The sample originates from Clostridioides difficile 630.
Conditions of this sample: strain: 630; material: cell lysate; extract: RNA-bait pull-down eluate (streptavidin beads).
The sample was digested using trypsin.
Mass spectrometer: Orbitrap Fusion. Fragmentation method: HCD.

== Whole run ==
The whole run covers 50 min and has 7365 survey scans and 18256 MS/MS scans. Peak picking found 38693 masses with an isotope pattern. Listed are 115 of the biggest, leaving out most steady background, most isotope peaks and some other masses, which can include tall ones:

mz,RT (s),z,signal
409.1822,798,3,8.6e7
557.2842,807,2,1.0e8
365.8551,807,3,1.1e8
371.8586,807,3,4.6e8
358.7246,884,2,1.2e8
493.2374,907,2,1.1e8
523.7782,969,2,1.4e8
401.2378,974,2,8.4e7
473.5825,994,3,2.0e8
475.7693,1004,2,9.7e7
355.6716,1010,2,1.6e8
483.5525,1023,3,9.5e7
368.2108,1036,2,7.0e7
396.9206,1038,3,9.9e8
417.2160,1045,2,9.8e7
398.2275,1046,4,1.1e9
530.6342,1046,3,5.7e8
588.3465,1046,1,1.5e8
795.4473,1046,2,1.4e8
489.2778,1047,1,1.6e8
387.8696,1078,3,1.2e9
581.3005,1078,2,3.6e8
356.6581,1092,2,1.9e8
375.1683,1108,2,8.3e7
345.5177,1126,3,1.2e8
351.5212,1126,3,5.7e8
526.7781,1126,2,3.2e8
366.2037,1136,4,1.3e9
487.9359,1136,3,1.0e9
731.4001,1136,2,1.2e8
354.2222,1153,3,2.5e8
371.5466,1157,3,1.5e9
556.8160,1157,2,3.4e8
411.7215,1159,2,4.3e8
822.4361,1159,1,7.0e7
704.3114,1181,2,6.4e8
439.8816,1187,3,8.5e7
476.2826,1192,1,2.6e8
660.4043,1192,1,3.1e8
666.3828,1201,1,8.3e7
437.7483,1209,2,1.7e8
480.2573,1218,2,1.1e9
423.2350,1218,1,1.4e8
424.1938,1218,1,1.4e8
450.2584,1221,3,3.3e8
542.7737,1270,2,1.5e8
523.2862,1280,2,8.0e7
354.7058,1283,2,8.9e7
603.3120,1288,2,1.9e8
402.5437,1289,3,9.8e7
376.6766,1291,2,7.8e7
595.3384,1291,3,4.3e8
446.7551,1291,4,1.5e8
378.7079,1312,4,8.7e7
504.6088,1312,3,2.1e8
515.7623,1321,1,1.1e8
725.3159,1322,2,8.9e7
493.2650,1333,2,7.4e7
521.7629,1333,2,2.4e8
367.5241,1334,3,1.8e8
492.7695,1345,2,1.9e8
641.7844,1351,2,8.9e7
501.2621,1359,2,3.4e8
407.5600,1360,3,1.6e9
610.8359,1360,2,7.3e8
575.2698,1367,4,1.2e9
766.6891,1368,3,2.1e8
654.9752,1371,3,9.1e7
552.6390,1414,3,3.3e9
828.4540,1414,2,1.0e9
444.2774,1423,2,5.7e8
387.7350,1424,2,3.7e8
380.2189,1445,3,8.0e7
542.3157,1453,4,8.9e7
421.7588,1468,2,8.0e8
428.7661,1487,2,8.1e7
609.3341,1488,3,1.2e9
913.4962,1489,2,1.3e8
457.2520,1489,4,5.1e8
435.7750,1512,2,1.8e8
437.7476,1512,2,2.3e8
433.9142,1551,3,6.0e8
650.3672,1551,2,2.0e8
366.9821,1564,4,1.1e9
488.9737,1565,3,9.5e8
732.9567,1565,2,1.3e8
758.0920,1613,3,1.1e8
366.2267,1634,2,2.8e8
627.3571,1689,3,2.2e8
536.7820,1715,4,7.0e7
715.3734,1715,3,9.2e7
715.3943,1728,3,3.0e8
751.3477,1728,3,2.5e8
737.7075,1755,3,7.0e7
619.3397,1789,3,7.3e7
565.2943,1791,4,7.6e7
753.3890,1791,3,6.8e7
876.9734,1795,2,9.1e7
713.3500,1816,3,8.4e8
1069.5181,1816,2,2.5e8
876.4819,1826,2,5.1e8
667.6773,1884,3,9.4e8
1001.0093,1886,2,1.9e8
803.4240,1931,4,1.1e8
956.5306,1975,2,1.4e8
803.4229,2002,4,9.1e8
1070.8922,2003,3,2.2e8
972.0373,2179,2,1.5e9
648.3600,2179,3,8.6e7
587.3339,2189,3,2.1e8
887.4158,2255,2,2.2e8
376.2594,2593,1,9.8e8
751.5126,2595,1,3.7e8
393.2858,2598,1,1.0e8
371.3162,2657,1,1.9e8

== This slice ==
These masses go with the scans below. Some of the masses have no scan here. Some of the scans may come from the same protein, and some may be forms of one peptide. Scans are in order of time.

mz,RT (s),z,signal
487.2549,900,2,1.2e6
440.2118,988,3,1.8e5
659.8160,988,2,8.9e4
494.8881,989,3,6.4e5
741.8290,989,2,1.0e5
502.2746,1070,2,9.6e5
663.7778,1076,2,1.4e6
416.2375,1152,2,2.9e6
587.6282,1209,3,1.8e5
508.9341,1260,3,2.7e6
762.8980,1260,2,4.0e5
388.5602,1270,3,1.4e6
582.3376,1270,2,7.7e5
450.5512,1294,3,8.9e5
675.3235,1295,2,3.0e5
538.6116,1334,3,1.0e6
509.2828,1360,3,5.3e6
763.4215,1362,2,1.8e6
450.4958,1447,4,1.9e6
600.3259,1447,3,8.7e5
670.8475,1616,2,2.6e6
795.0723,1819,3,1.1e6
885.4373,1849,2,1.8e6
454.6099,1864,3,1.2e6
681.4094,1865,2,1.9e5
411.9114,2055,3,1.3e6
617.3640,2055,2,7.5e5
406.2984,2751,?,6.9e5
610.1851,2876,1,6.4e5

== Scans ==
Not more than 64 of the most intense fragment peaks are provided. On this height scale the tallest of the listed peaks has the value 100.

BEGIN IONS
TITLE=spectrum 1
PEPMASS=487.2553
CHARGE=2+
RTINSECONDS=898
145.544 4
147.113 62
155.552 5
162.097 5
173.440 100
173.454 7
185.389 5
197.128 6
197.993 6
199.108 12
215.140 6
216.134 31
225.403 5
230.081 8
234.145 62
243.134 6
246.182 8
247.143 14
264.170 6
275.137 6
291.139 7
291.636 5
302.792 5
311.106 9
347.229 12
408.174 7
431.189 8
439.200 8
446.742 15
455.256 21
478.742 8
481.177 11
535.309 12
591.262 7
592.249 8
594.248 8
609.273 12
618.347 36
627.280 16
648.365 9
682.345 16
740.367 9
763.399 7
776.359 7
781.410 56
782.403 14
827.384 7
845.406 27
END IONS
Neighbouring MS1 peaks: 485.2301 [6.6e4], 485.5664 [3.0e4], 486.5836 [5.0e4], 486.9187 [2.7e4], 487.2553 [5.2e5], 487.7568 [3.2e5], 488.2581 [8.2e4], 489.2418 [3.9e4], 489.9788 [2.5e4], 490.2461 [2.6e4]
Proposed sequence: KYM[+15.9949]STISK
Posterior probability: 0.99
Labelled peaks: [(147.11, "y1"), (234.15, "y2"), (347.23, "y3"), (535.31, "y5"), (682.35, "y6"), (845.41, "y7"), (439.20, "b3"), (627.28, "b5"), (740.37, "b6"), (216.13, "y2-H2O"), (618.35, "y6-CH4SO"), (781.41, "y7-CH4SO"), (275.14, "b2-NH3"), (609.27, "b5-H2O"), (763.40, "b7-CH4SO"), (264.17, "a2"), (455.26, "prec-CH4SO(2+)"), (478.74, "prec-NH3(2+)"), (197.13, "int TI-H2O"), (215.14, "int TI"), (311.11, "int YM[+15.9949]")]

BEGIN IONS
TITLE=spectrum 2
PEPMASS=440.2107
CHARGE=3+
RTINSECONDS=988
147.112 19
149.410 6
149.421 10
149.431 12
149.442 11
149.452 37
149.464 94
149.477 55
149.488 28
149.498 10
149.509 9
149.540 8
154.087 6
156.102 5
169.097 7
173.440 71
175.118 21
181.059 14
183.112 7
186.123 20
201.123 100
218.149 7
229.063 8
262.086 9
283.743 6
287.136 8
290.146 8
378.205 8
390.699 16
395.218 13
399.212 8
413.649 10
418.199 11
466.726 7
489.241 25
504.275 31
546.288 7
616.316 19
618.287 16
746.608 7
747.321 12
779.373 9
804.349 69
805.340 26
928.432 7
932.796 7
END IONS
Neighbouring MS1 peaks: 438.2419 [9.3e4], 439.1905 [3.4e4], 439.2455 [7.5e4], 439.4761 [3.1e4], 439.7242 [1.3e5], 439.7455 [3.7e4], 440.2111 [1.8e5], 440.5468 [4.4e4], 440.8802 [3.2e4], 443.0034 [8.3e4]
Proposed sequence: DLTGKGEEAQDR
Posterior probability: 0.90
Labelled peaks: [(175.12, "y1"), (290.15, "y2"), (418.20, "y3"), (489.24, "y4"), (618.29, "y5"), (747.32, "y6"), (804.35, "y7"), (466.73, "y8(2+)"), (201.12, "a2")]

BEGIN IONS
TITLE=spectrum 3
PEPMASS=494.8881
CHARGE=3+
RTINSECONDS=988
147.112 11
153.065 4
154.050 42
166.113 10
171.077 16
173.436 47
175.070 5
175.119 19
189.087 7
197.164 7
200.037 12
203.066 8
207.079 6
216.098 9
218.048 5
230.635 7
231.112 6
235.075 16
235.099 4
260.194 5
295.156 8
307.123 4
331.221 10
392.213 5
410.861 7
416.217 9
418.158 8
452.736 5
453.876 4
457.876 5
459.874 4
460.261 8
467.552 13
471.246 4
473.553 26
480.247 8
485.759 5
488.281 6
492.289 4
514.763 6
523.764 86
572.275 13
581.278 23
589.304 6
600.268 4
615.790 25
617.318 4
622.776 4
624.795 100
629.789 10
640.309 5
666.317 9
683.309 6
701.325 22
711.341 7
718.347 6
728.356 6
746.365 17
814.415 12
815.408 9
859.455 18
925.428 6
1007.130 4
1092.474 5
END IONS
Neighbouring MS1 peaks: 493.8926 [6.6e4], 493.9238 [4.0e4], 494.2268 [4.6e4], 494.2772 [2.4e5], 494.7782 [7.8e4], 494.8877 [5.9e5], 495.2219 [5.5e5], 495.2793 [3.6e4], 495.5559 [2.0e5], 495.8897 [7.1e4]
Proposed sequence: SM[+15.9949]SDSQIEEERR
Posterior probability: 0.99
Labelled peaks: [(175.12, "y1"), (331.22, "y2"), (166.11, "y2(2+)"), (460.26, "y3"), (230.64, "y3(2+)"), (589.30, "y4"), (295.16, "y4(2+)"), (718.35, "y5"), (416.22, "y6(2+)"), (480.25, "y7(2+)"), (523.76, "y8(2+)"), (581.28, "y9(2+)"), (624.80, "y10(2+)"), (235.08, "b2"), (572.28, "y4-NH3"), (701.33, "y5-NH3"), (814.42, "y6-NH3"), (471.25, "y7-H2O(2+)"), (514.76, "y8-H2O(2+)"), (615.79, "y10-H2O(2+)"), (171.08, "b2-CH4SO"), (207.08, "a2"), (473.55, "prec-CH4SO(3+)"), (175.07, "int SD-CO"), (203.07, "int SD"), (216.10, "int SQ"), (418.16, "int SDSQ")]

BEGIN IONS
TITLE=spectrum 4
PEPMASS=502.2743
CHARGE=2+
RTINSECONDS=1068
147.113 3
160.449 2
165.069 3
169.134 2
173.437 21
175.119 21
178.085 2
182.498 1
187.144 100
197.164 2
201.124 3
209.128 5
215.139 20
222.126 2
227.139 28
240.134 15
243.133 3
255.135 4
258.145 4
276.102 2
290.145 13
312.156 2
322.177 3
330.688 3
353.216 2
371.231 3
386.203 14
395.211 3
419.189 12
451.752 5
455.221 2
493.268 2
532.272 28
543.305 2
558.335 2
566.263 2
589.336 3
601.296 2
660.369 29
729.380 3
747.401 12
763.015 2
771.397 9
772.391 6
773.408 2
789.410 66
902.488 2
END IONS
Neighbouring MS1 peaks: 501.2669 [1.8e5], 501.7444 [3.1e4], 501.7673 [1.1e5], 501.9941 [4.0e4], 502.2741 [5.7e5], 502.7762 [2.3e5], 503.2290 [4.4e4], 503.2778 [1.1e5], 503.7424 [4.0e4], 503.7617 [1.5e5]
Proposed sequence: TIEKIEDR
Posterior probability: 0.99
Labelled peaks: [(175.12, "y1"), (290.15, "y2"), (419.19, "y3"), (532.27, "y4"), (660.37, "y5"), (330.69, "y5(2+)"), (789.41, "y6"), (395.21, "y6(2+)"), (902.49, "y7"), (451.75, "y7(2+)"), (215.14, "b2"), (322.18, "y5-NH3(2+)"), (771.40, "y6-H2O"), (772.39, "y6-NH3"), (386.20, "y6-H2O(2+)"), (187.14, "a2"), (493.27, "prec-H2O(2+)"), (240.13, "int EK-H2O"), (243.13, "int IE"), (258.15, "int EK"), (353.22, "int IEK-H2O"), (371.23, "int IEK")]

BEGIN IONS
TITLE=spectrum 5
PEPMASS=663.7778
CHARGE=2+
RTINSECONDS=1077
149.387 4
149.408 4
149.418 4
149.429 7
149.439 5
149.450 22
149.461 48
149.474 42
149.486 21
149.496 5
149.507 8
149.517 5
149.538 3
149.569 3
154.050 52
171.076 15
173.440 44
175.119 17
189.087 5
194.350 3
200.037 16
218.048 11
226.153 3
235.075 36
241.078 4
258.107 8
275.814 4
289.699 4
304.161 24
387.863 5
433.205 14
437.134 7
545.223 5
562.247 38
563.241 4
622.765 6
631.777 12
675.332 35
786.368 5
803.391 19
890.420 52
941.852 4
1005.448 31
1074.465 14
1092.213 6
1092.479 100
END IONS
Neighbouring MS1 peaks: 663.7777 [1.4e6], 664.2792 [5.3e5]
Against scan 3, the neutral mass is about 156.10 Da lighter. Shared peaks include scan 3's b2 and y1. Shifted by that mass: scan 3's y3 to 304.16 (y2 here), y4 to 433.21 (y3 here), y5 to 562.25 (y4 here).
Proposed sequence: SM[+15.9949]SDSQIEEER
Posterior probability: 0.99
Labelled peaks: [(175.12, "y1"), (304.16, "y2"), (433.21, "y3"), (562.25, "y4"), (675.33, "y5"), (803.39, "y6"), (890.42, "y7"), (1005.45, "y8"), (1092.48, "y9"), (235.08, "b2"), (437.13, "b4"), (545.22, "y4-NH3"), (786.37, "y6-NH3"), (1074.47, "y9-H2O"), (171.08, "b2-CH4SO"), (258.11, "b3-CH4SO"), (631.78, "prec-CH4SO(2+)")]

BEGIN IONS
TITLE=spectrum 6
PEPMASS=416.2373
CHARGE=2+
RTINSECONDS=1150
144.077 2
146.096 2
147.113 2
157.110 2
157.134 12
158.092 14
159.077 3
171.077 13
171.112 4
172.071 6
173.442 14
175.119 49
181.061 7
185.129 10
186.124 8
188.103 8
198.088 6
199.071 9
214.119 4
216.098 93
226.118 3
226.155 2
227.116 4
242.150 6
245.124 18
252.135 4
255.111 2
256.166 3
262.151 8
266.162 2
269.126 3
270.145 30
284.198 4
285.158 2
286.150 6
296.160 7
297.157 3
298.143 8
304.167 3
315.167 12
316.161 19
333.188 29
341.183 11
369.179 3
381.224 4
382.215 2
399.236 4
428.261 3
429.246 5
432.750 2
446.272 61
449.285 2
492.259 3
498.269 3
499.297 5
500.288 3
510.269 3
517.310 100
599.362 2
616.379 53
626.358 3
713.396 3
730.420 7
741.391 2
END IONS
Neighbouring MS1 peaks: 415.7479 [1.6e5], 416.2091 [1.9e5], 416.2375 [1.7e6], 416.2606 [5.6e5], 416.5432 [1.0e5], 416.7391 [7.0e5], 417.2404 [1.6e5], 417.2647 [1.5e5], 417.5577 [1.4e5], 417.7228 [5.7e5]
Proposed sequence: TNVAIASR
Posterior probability: 0.99
Labelled peaks: [(175.12, "y1"), (262.15, "y2"), (333.19, "y3"), (446.27, "y4"), (517.31, "y5"), (616.38, "y6"), (730.42, "y7"), (216.10, "b2"), (315.17, "b3"), (157.11, "y1-H2O"), (158.09, "y1-NH3"), (245.12, "y2-NH3"), (316.16, "y3-NH3"), (428.26, "y4-H2O"), (429.25, "y4-NH3"), (500.29, "y5-NH3"), (713.40, "y7-NH3"), (198.09, "b2-H2O"), (199.07, "b2-NH3"), (297.16, "b3-H2O"), (298.14, "b3-NH3"), (369.18, "b4-NH3"), (188.10, "a2"), (157.13, "int AI-CO"), (159.08, "int AS"), (171.11, "int VA"), (185.13, "int AI"), (186.12, "int NV-CO"), (214.12, "int NV"), (256.17, "int AIA"), (284.20, "int VAI"), (285.16, "int NVA")]

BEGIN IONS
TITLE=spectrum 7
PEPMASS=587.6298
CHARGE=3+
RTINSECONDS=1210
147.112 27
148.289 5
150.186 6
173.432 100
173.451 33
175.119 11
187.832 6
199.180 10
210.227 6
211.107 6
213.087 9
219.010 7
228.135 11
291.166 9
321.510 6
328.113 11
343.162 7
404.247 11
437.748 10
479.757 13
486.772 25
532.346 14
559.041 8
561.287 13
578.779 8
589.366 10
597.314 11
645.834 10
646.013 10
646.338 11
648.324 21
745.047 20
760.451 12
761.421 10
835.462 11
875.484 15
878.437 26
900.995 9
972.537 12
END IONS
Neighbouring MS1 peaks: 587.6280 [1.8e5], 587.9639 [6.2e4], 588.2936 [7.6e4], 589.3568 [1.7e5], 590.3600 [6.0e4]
Proposed sequence: DSNKETNPDDIKLGSK
Posterior probability: 0.90
Labelled peaks: [(147.11, "y1"), (291.17, "y3"), (404.25, "y4"), (532.35, "y5"), (760.45, "y7"), (875.48, "y8"), (972.54, "y9"), (486.77, "y9(2+)"), (328.11, "int PDD")]

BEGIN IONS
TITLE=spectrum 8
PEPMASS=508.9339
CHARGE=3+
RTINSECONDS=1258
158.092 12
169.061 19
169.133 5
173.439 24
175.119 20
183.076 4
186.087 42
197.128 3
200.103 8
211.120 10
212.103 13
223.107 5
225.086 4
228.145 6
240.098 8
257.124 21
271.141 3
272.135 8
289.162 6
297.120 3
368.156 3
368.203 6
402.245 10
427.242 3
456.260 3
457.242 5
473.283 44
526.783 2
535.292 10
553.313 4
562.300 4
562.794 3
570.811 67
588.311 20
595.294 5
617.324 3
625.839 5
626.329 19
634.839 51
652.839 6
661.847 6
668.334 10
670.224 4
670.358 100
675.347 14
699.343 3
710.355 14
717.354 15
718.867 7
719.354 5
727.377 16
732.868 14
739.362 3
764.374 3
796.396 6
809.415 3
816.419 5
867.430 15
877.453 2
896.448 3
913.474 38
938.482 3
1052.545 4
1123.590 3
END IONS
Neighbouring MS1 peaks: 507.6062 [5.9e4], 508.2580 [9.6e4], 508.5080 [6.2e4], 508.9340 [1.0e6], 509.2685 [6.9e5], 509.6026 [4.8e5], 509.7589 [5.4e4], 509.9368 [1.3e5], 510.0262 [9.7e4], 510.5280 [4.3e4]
Proposed sequence: ANAQARPVEDALNR
Posterior probability: 0.99
Labelled peaks: [(175.12, "y1"), (289.16, "y2"), (402.25, "y3"), (473.28, "y4"), (588.31, "y5"), (717.35, "y6"), (816.42, "y7"), (913.47, "y8"), (457.24, "y8(2+)"), (535.29, "y9(2+)"), (570.81, "y10(2+)"), (634.84, "y11(2+)"), (670.36, "y12(2+)"), (727.38, "y13(2+)"), (186.09, "b2"), (257.12, "b3"), (272.14, "y2-NH3"), (456.26, "y4-NH3"), (699.34, "y6-H2O"), (896.45, "y8-NH3"), (1052.55, "y9-NH3"), (526.78, "y9-NH3(2+)"), (1123.59, "y10-NH3"), (562.30, "y10-NH3(2+)"), (625.84, "y11-H2O(2+)"), (626.33, "y11-NH3(2+)"), (661.85, "y12-NH3(2+)"), (718.87, "y13-NH3(2+)"), (169.06, "b2-NH3"), (240.10, "b3-NH3"), (368.16, "b4-NH3"), (595.29, "b6-NH3"), (158.09, "a2"), (169.13, "int PV-CO"), (197.13, "int PV"), (200.10, "int AQ"), (228.15, "int AR"), (271.14, "int AQA"), (427.24, "int AQAR")]

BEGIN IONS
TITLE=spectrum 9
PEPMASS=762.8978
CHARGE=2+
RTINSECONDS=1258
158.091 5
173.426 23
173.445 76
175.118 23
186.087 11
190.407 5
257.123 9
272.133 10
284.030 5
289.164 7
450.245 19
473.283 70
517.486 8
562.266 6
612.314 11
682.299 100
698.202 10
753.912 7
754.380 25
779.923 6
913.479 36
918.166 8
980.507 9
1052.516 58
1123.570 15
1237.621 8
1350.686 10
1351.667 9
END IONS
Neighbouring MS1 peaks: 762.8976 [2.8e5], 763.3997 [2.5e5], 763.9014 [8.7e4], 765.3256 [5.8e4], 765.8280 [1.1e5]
The same neutral mass as scan 8, at another charge and at about the same time. Shared peaks include that scan's b2, b3, y1, y2, y4 and y8.
Proposed sequence: ANAQARPVEDALNR
Posterior probability: 0.99
Labelled peaks: [(175.12, "y1"), (289.16, "y2"), (473.28, "y4"), (913.48, "y8"), (186.09, "b2"), (257.12, "b3"), (612.31, "b6"), (1052.52, "b10"), (1123.57, "b11"), (1350.69, "b13"), (272.13, "y2-NH3"), (158.09, "a2"), (754.38, "prec-NH3(2+)")]

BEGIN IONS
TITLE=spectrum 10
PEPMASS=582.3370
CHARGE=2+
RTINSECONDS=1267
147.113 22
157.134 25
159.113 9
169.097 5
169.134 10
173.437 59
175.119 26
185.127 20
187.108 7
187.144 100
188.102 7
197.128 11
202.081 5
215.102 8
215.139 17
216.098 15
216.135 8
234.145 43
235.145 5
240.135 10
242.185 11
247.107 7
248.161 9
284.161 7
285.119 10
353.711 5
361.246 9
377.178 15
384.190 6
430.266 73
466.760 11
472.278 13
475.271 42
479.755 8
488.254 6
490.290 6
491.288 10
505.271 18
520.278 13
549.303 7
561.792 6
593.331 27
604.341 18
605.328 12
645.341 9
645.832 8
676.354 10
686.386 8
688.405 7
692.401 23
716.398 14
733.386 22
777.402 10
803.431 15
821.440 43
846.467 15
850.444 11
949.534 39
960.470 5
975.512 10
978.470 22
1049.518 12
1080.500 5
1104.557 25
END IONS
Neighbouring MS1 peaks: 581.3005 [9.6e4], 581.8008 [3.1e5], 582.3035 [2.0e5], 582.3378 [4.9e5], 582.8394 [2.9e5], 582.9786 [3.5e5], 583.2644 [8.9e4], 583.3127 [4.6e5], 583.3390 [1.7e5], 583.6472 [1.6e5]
Proposed sequence: TIKEVYPVSK
Posterior probability: 0.99
Labelled peaks: [(147.11, "y1"), (234.15, "y2"), (430.27, "y4"), (593.33, "y5"), (692.40, "y6"), (821.44, "y7"), (949.53, "y8"), (475.27, "y8(2+)"), (215.14, "b2"), (472.28, "b4"), (216.14, "y2-H2O"), (803.43, "y7-H2O"), (466.76, "y8-NH3(2+)"), (197.13, "b2-H2O"), (716.40, "b6-H2O"), (187.14, "a2"), (159.11, "int VS-CO"), (169.10, "int VS-H2O"), (187.11, "int VS"), (242.19, "int IK"), (284.16, "int PVS"), (520.28, "int KEVY")]

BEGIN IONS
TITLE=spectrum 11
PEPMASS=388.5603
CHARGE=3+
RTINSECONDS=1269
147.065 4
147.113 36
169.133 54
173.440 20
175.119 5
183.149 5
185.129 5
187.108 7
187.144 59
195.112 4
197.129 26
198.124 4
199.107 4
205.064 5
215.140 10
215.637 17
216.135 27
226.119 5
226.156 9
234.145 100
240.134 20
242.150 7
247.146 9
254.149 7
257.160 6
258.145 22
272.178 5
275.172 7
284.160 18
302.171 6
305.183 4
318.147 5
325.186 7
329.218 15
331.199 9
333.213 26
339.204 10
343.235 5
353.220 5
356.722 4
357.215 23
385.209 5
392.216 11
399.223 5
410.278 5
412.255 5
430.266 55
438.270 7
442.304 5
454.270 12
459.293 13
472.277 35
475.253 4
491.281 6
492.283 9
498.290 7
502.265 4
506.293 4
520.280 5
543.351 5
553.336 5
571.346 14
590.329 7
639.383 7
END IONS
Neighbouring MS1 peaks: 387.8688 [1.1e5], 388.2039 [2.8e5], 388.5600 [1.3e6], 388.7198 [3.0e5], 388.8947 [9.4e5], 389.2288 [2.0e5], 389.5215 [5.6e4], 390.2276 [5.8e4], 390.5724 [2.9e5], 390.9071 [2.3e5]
The same neutral mass as scan 10, in a different charge state and at about the same time. Recurring here: scan 10's b2, b4, y1, y2 and y4.
Proposed sequence: TIKEVYPVSK
Posterior probability: 0.99
Labelled peaks: [(147.11, "y1"), (234.15, "y2"), (333.21, "y3"), (430.27, "y4"), (215.64, "y4(2+)"), (215.14, "b2"), (343.24, "b3"), (472.28, "b4"), (571.35, "b5"), (216.14, "y2-H2O"), (412.26, "y4-H2O"), (197.13, "b2-H2O"), (454.27, "b4-H2O"), (553.34, "b5-H2O"), (187.14, "a2"), (543.35, "a5"), (187.11, "int VS"), (240.13, "int KE-H2O"), (258.15, "int KE"), (284.16, "int PVS"), (339.20, "int KEV-H2O"), (357.22, "int KEV"), (520.28, "int KEVY")]

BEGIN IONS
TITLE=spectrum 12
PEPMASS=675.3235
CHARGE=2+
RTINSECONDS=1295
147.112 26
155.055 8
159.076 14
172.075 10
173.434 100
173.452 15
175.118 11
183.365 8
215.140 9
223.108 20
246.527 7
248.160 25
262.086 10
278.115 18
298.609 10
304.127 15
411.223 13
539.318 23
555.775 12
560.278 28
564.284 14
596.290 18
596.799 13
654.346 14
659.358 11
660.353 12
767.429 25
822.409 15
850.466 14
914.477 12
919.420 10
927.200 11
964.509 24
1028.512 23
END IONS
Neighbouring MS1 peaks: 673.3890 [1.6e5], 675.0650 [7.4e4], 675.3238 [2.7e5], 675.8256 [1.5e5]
Proposed sequence: ASYNM[+15.9949]LDKYTK
Posterior probability: 0.99
Labelled peaks: [(147.11, "y1"), (248.16, "y2"), (411.22, "y3"), (539.32, "y4"), (654.35, "y5"), (767.43, "y6"), (1028.51, "y8"), (596.29, "y9(2+)"), (159.08, "b2"), (850.47, "y7-CH4SO"), (964.51, "y8-CH4SO"), (304.13, "b3-H2O")]

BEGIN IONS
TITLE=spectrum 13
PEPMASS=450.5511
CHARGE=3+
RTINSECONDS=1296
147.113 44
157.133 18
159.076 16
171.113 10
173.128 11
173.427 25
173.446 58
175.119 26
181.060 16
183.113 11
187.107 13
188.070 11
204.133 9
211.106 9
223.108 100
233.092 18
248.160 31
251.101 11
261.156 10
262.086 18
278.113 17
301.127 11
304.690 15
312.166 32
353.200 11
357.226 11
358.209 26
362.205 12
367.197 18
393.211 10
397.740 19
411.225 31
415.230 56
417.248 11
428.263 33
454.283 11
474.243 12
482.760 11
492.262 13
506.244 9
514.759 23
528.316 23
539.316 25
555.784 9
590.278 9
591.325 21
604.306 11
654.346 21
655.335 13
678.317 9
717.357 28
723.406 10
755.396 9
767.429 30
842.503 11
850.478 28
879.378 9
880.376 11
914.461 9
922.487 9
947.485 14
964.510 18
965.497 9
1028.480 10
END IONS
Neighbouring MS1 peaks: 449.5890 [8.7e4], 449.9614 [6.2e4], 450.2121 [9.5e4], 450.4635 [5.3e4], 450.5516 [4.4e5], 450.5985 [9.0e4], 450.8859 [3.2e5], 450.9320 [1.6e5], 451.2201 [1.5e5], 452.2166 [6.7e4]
The same neutral mass as scan 12, at another charge and at about the same time. The peaks in common include scan 12's b2, y1, y2, y3, y4, y5 and y6.
Proposed sequence: ASYNM[+15.9949]LDKYTK
Posterior probability: 0.99
Labelled peaks: [(147.11, "y1"), (248.16, "y2"), (411.23, "y3"), (539.32, "y4"), (654.35, "y5"), (767.43, "y6"), (914.46, "y7"), (514.76, "y8(2+)"), (159.08, "b2"), (393.21, "y3-H2O"), (261.16, "y4-H2O(2+)"), (964.51, "y8-CH4SO"), (482.76, "y8-CH4SO(2+)"), (506.24, "y8-NH3(2+)")]

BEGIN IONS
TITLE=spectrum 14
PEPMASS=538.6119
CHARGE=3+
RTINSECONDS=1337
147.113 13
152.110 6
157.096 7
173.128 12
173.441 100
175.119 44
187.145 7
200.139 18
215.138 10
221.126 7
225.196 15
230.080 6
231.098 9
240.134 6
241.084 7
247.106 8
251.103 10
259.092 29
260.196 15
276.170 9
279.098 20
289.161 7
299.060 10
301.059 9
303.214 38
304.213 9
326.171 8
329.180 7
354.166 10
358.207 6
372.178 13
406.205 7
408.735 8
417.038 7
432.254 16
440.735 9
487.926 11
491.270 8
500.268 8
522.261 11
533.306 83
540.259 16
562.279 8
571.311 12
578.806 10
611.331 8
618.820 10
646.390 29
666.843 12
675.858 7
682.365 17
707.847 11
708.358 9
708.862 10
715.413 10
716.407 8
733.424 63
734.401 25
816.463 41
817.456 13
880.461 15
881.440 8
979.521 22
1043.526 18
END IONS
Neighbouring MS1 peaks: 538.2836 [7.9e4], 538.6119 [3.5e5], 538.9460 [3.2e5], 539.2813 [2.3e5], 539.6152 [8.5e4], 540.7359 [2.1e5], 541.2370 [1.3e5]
Proposed sequence: AKEELYM[+15.9949]SLTEKR
Posterior probability: 0.99
Labelled peaks: [(175.12, "y1"), (303.21, "y2"), (152.11, "y2(2+)"), (432.25, "y3"), (533.31, "y4"), (646.39, "y5"), (733.42, "y6"), (880.46, "y7"), (440.74, "y7(2+)"), (1043.53, "y8"), (522.26, "y8(2+)"), (578.81, "y9(2+)"), (707.85, "y11(2+)"), (200.14, "b2"), (329.18, "b3"), (571.31, "b5"), (715.41, "y6-H2O"), (716.41, "y6-NH3"), (358.21, "y6-H2O(2+)"), (816.46, "y7-CH4SO"), (408.74, "y7-CH4SO(2+)"), (979.52, "y8-CH4SO"), (187.15, "int LT-CO"), (215.14, "int LT"), (231.10, "int TE"), (241.08, "int EE-H2O"), (259.09, "int EE"), (354.17, "int EEL-H2O"), (372.18, "int EEL")]

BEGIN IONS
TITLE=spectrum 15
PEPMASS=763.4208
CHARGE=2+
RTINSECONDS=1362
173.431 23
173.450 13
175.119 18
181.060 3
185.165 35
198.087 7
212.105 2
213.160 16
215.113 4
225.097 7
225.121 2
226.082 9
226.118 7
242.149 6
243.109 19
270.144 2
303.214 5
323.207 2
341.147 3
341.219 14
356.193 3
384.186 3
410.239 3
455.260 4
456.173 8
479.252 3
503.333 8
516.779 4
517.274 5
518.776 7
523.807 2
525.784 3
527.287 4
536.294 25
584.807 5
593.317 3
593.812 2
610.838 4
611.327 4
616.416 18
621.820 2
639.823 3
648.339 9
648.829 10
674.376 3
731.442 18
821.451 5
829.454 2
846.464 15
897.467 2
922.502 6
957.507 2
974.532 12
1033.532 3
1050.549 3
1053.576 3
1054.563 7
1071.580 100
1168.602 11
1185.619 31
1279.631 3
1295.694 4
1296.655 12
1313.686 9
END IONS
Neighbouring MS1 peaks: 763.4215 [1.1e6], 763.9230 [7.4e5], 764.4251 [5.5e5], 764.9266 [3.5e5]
Proposed sequence: VIQNPQDDISIKR
Posterior probability: 0.99
Labelled peaks: [(175.12, "y1"), (303.21, "y2"), (503.33, "y4"), (616.42, "y5"), (731.44, "y6"), (846.46, "y7"), (974.53, "y8"), (1071.58, "y9"), (536.29, "y9(2+)"), (1185.62, "y10"), (593.32, "y10(2+)"), (1313.69, "y11"), (213.16, "b2"), (341.22, "b3"), (455.26, "b4"), (957.51, "y8-NH3"), (479.25, "y8-NH3(2+)"), (1053.58, "y9-H2O"), (1054.56, "y9-NH3"), (527.29, "y9-H2O(2+)"), (1168.60, "y10-NH3"), (584.81, "y10-NH3(2+)"), (1296.66, "y11-NH3"), (648.34, "y11-H2O(2+)"), (648.83, "y11-NH3(2+)"), (323.21, "b3-H2O"), (185.17, "a2"), (212.11, "int NP"), (215.11, "int QN-CO"), (226.12, "int PQ"), (242.15, "int IQ"), (243.11, "int QN"), (341.15, "int PQD"), (356.19, "int IQN"), (456.17, "int PQDD")]

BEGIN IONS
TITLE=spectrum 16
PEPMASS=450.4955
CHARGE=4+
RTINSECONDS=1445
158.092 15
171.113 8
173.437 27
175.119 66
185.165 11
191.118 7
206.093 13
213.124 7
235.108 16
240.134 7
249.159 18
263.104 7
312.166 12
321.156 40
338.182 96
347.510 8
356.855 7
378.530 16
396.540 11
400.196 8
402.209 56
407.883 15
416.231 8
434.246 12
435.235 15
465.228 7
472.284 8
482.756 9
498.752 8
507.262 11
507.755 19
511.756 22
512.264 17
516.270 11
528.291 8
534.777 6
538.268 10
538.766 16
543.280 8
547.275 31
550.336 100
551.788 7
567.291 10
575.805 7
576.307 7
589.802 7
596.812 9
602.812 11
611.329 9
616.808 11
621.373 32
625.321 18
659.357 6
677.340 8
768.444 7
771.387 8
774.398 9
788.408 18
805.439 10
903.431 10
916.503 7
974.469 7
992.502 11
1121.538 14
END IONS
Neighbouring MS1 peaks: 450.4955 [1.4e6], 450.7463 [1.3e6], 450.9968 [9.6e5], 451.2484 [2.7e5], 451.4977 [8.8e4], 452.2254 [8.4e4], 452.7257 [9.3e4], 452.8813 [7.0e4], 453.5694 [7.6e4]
Proposed sequence: KENRPYKDFAVLYR
Posterior probability: 0.99
Labelled peaks: [(175.12, "y1"), (338.18, "y2"), (550.34, "y4"), (621.37, "y5"), (768.44, "y6"), (528.29, "b4"), (788.41, "b6"), (916.50, "b7"), (516.27, "b8(2+)"), (589.80, "b9(2+)"), (625.32, "b10(2+)"), (158.09, "y1-NH3"), (321.16, "y2-NH3"), (434.25, "y3-NH3"), (240.13, "b2-H2O"), (771.39, "b6-NH3"), (507.26, "b8-H2O(2+)"), (507.76, "b8-NH3(2+)"), (616.81, "b10-NH3(2+)"), (171.11, "int AV"), (235.11, "int DF-CO"), (263.10, "int DF"), (400.20, "int ENR")]

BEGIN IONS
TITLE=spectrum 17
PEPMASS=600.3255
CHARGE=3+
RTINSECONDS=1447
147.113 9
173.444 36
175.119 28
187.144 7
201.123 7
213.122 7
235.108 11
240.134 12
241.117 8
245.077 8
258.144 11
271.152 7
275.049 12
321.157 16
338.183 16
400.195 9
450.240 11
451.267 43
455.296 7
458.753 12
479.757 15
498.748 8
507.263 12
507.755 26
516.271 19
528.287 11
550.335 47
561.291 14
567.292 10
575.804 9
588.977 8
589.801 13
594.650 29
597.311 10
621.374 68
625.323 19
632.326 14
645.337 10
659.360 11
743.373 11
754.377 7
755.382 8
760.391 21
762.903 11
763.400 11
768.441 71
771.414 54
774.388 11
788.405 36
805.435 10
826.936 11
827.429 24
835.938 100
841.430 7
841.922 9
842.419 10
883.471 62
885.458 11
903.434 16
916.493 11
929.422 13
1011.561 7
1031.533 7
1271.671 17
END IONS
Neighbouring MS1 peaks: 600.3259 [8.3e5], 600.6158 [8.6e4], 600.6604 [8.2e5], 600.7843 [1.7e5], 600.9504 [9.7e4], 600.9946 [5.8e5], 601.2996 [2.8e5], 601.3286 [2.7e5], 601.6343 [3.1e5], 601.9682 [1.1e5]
The same neutral mass as scan 16, in a different charge state and at about the same time. Recurring here: that scan's b8(2+), b9(2+), b10(2+), y1, y2, y4, y5 and y6.
Proposed sequence: KENRPYKDFAVLYR
Posterior probability: 0.99
Labelled peaks: [(175.12, "y1"), (338.18, "y2"), (451.27, "y3"), (550.34, "y4"), (621.37, "y5"), (768.44, "y6"), (883.47, "y7"), (1011.56, "y8"), (1271.67, "y10"), (771.41, "y12(2+)"), (835.94, "y13(2+)"), (258.14, "b2"), (528.29, "b4"), (788.41, "b6"), (916.49, "b7"), (458.75, "b7(2+)"), (1031.53, "b8"), (516.27, "b8(2+)"), (589.80, "b9(2+)"), (625.32, "b10(2+)"), (321.16, "y2-NH3"), (762.90, "y12-NH3(2+)"), (826.94, "y13-H2O(2+)"), (827.43, "y13-NH3(2+)"), (240.13, "b2-H2O"), (241.12, "b2-NH3"), (450.24, "b7-NH3(2+)"), (507.26, "b8-H2O(2+)"), (507.76, "b8-NH3(2+)"), (594.65, "prec-NH3(3+)"), (271.15, "int NR"), (400.20, "int ENR"), (763.40, "y12-NH3(2+) M+1")]

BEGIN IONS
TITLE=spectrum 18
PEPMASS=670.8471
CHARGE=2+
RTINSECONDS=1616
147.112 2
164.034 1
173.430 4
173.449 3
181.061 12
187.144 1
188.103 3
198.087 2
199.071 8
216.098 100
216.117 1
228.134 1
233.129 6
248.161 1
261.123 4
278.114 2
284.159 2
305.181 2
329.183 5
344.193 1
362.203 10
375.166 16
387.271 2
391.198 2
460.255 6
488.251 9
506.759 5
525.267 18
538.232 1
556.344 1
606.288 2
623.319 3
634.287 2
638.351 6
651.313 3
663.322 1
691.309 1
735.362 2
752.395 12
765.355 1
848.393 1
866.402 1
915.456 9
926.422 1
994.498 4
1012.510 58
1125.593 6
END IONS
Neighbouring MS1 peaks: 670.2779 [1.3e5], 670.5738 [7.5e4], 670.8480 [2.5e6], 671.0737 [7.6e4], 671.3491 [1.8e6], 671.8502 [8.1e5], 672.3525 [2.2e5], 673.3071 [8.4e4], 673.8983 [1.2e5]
Proposed sequence: SQIPYNIYGGTK
Posterior probability: 0.99
Labelled peaks: [(147.11, "y1"), (248.16, "y2"), (305.18, "y3"), (362.20, "y4"), (525.27, "y5"), (638.35, "y6"), (752.40, "y7"), (915.46, "y8"), (1012.51, "y9"), (506.76, "y9(2+)"), (1125.59, "y10"), (216.10, "b2"), (329.18, "b3"), (344.19, "y4-H2O"), (735.36, "y7-NH3"), (994.50, "y9-H2O"), (198.09, "b2-H2O"), (199.07, "b2-NH3"), (188.10, "a2"), (228.13, "int NI"), (233.13, "int PY-CO"), (261.12, "int PY"), (278.11, "int YN"), (375.17, "int PYN"), (391.20, "int YNI"), (488.25, "int IPYN"), (651.31, "int PYNIY")]

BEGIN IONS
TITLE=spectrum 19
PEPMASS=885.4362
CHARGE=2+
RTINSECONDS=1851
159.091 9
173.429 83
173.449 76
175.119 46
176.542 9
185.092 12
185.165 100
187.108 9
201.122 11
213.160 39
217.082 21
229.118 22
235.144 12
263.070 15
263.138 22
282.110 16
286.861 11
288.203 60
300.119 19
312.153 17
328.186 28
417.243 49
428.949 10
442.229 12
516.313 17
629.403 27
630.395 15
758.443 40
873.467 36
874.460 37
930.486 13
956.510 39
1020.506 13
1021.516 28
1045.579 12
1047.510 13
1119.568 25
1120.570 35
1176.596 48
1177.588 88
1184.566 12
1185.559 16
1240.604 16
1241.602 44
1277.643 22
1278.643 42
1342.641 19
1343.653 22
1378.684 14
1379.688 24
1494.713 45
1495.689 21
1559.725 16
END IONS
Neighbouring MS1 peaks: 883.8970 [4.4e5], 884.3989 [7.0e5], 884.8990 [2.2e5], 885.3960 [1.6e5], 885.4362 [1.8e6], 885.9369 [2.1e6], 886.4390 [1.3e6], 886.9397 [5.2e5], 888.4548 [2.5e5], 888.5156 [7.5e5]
Proposed sequence: VLDTTGYM[+15.9949]DELVEIR
Posterior probability: 0.99
Labelled peaks: [(175.12, "y1"), (288.20, "y2"), (417.24, "y3"), (516.31, "y4"), (629.40, "y5"), (758.44, "y6"), (873.47, "y7"), (1020.51, "y8"), (1240.60, "y10"), (213.16, "b2"), (328.19, "b3"), (956.51, "y8-CH4SO"), (1119.57, "y9-CH4SO"), (1176.60, "y10-CH4SO"), (1277.64, "y11-CH4SO"), (1378.68, "y12-CH4SO"), (185.17, "a2"), (1120.57, "y9-CH4SO M+1"), (1379.69, "y12-CH4SO M+1")]

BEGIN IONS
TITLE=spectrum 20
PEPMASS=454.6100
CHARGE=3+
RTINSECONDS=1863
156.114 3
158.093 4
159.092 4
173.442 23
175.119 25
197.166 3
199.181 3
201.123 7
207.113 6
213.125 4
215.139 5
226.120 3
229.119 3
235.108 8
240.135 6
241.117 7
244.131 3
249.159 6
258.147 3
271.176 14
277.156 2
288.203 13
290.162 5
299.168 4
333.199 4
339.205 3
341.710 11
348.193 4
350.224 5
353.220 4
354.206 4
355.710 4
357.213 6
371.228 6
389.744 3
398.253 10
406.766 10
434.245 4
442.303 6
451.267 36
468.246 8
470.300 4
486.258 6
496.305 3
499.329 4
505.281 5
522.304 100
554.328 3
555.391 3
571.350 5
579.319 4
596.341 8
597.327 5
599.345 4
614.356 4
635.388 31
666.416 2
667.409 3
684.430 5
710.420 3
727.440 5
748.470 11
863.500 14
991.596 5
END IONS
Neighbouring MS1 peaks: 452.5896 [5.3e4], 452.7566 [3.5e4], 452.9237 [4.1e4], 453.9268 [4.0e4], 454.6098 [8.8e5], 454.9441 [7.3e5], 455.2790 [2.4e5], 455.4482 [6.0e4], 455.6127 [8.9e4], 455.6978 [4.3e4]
Proposed sequence: KEIKDLLAYLR
Posterior probability: 0.99
Labelled peaks: [(175.12, "y1"), (288.20, "y2"), (451.27, "y3"), (522.30, "y4"), (635.39, "y5"), (748.47, "y6"), (863.50, "y7"), (991.60, "y8"), (496.31, "y8(2+)"), (258.15, "b2"), (371.23, "b3"), (499.33, "b4"), (614.36, "b5"), (727.44, "b6"), (158.09, "y1-NH3"), (271.18, "y2-NH3"), (434.25, "y3-NH3"), (505.28, "y4-NH3"), (240.14, "b2-H2O"), (241.12, "b2-NH3"), (353.22, "b3-H2O"), (354.21, "b3-NH3"), (596.34, "b5-H2O"), (597.33, "b5-NH3"), (299.17, "b5-NH3(2+)"), (710.42, "b6-NH3"), (355.71, "b6-NH3(2+)"), (201.12, "int DL-CO"), (207.11, "int AY-CO"), (229.12, "int DL"), (235.11, "int AY"), (244.13, "int KD"), (249.16, "int YL-CO"), (277.16, "int YL"), (348.19, "int LAY"), (357.21, "int IKD"), (470.30, "int IKDL"), (486.26, "int EIKD")]

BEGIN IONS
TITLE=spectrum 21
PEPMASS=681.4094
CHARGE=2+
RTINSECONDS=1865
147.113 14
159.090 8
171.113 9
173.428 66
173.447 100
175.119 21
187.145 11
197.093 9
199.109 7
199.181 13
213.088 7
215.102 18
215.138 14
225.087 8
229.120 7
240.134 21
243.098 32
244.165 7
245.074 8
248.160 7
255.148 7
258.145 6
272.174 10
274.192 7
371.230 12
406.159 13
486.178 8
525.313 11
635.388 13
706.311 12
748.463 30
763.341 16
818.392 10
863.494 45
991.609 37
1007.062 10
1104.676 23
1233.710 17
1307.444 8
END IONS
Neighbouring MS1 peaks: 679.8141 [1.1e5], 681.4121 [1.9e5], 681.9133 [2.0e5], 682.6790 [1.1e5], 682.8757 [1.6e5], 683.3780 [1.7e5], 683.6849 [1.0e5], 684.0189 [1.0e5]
Same neutral mass as scan 20, at another charge and at about the same time. Shared peaks include that scan's b2, b3, y1, y5, y6 and y7.
Proposed sequence: KEIKDLLAYLR
Posterior probability: 0.99
Labelled peaks: [(175.12, "y1"), (635.39, "y5"), (748.46, "y6"), (863.49, "y7"), (1104.68, "y9"), (1233.71, "y10"), (258.15, "b2"), (371.23, "b3"), (240.13, "b2-H2O")]

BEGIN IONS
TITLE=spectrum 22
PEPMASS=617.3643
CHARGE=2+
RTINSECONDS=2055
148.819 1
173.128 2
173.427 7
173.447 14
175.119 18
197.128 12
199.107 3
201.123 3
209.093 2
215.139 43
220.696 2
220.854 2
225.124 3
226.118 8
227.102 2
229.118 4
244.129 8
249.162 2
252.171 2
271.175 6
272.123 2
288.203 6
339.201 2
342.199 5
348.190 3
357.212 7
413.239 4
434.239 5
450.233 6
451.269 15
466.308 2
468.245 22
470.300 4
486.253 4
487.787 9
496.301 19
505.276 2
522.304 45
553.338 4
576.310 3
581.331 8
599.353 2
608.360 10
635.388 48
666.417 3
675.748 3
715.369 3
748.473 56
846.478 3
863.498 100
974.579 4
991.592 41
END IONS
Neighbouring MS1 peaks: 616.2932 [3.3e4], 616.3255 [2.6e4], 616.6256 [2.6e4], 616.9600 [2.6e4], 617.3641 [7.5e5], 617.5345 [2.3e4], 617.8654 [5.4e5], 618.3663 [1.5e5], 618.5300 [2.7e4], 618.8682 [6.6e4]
Compared with scan 21, this peptide measures about 128.09 Da lighter. The peaks in common include scan 21's y1, y5, y6 and y7.
Proposed sequence: EIKDLLAYLR
Posterior probability: 0.99
Labelled peaks: [(175.12, "y1"), (288.20, "y2"), (451.27, "y3"), (522.30, "y4"), (635.39, "y5"), (748.47, "y6"), (863.50, "y7"), (991.59, "y8"), (496.30, "y8(2+)"), (486.25, "b4"), (271.18, "y2-NH3"), (434.24, "y3-NH3"), (505.28, "y4-NH3"), (846.48, "y7-NH3"), (487.79, "y8-NH3(2+)"), (225.12, "b2-H2O"), (468.25, "b4-H2O"), (581.33, "b5-H2O"), (215.14, "a2"), (608.36, "prec-H2O(2+)"), (201.12, "int DL-CO"), (229.12, "int DL"), (244.13, "int KD"), (348.19, "int LAY"), (357.21, "int IKD"), (413.24, "int DLLA"), (470.30, "int IKDL")]

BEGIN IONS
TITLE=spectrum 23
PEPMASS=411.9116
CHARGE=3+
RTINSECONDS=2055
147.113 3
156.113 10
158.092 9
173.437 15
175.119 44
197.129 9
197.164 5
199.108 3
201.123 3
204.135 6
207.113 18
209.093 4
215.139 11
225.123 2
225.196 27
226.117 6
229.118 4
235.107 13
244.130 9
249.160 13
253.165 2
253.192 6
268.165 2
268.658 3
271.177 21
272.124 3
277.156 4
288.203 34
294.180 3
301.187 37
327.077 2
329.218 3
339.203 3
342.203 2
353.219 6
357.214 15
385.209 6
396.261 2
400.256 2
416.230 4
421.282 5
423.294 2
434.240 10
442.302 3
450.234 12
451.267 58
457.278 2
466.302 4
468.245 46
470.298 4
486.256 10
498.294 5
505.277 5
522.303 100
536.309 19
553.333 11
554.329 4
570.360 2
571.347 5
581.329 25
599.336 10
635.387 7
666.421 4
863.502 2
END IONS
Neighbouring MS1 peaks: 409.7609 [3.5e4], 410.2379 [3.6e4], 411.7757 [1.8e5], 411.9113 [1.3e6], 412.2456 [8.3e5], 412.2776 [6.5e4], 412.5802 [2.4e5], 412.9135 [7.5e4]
The same neutral mass as scan 22, at another charge and at about the same time. The peaks in common include scan 22's b4, y1, y2, y3, y4, y5 and y7.
Proposed sequence: EIKDLLAYLR
Posterior probability: 0.99
Labelled peaks: [(175.12, "y1"), (288.20, "y2"), (451.27, "y3"), (522.30, "y4"), (635.39, "y5"), (863.50, "y7"), (486.26, "b4"), (599.34, "b5"), (158.09, "y1-NH3"), (271.18, "y2-NH3"), (434.24, "y3-NH3"), (505.28, "y4-NH3"), (225.12, "b2-H2O"), (353.22, "b3-H2O"), (468.25, "b4-H2O"), (581.33, "b5-H2O"), (215.14, "a2"), (571.35, "a5"), (201.12, "int DL-CO"), (207.11, "int AY-CO"), (229.12, "int DL"), (235.11, "int AY"), (244.13, "int KD"), (249.16, "int YL-CO"), (277.16, "int YL"), (342.20, "int DLL"), (357.21, "int IKD"), (470.30, "int IKDL")]

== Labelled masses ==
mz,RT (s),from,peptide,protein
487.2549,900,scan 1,KYM[+15.9949]STISK,pcrA
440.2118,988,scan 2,DLTGKGEEAQDR,pcrA
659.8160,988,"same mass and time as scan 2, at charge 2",DLTGKGEEAQDR,pcrA
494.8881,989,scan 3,SM[+15.9949]SDSQIEEERR,pcrA
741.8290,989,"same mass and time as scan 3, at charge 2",SM[+15.9949]SDSQIEEERR,pcrA
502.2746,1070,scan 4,TIEKIEDR,pcrA
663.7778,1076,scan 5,SM[+15.9949]SDSQIEEER,pcrA
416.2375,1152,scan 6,TNVAIASR,pcrA
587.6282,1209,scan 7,DSNKETNPDDIKLGSK,pcrA
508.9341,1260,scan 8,ANAQARPVEDALNR,pcrA
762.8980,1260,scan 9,ANAQARPVEDALNR,pcrA
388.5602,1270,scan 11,TIKEVYPVSK,pcrA
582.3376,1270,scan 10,TIKEVYPVSK,pcrA
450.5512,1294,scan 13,ASYNM[+15.9949]LDKYTK,pcrA
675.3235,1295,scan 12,ASYNM[+15.9949]LDKYTK,pcrA
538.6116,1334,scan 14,AKEELYM[+15.9949]SLTEKR,pcrA
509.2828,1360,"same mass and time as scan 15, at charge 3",VIQNPQDDISIKR,pcrA
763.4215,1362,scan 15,VIQNPQDDISIKR,pcrA
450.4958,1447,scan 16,KENRPYKDFAVLYR,pcrA
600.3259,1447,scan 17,KENRPYKDFAVLYR,pcrA
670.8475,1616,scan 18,SQIPYNIYGGTK,pcrA
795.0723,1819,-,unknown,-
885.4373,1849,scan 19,VLDTTGYM[+15.9949]DELVEIR,pcrA
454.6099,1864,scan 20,KEIKDLLAYLR,pcrA
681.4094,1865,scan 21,KEIKDLLAYLR,pcrA
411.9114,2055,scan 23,EIKDLLAYLR,pcrA
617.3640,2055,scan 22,EIKDLLAYLR,pcrA
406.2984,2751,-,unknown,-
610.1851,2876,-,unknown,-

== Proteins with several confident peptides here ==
- Scans 1, 2, 3, 4, 5, 6, 7, 8, 9, 10, 11, 12, 13, 14, 15, 16, 17, 18, 19, 20, 21, 22 and 23: 17 peptides of ATP-dependent DNA helicase PcrA (pcrA, Q18D66). These scans cover residues 341-380, 385-408, 421-428, 469-478, 483-497, 503-514, 597-608, 617-629, 635-642, 667-685 and 698-713 of its 754 residues.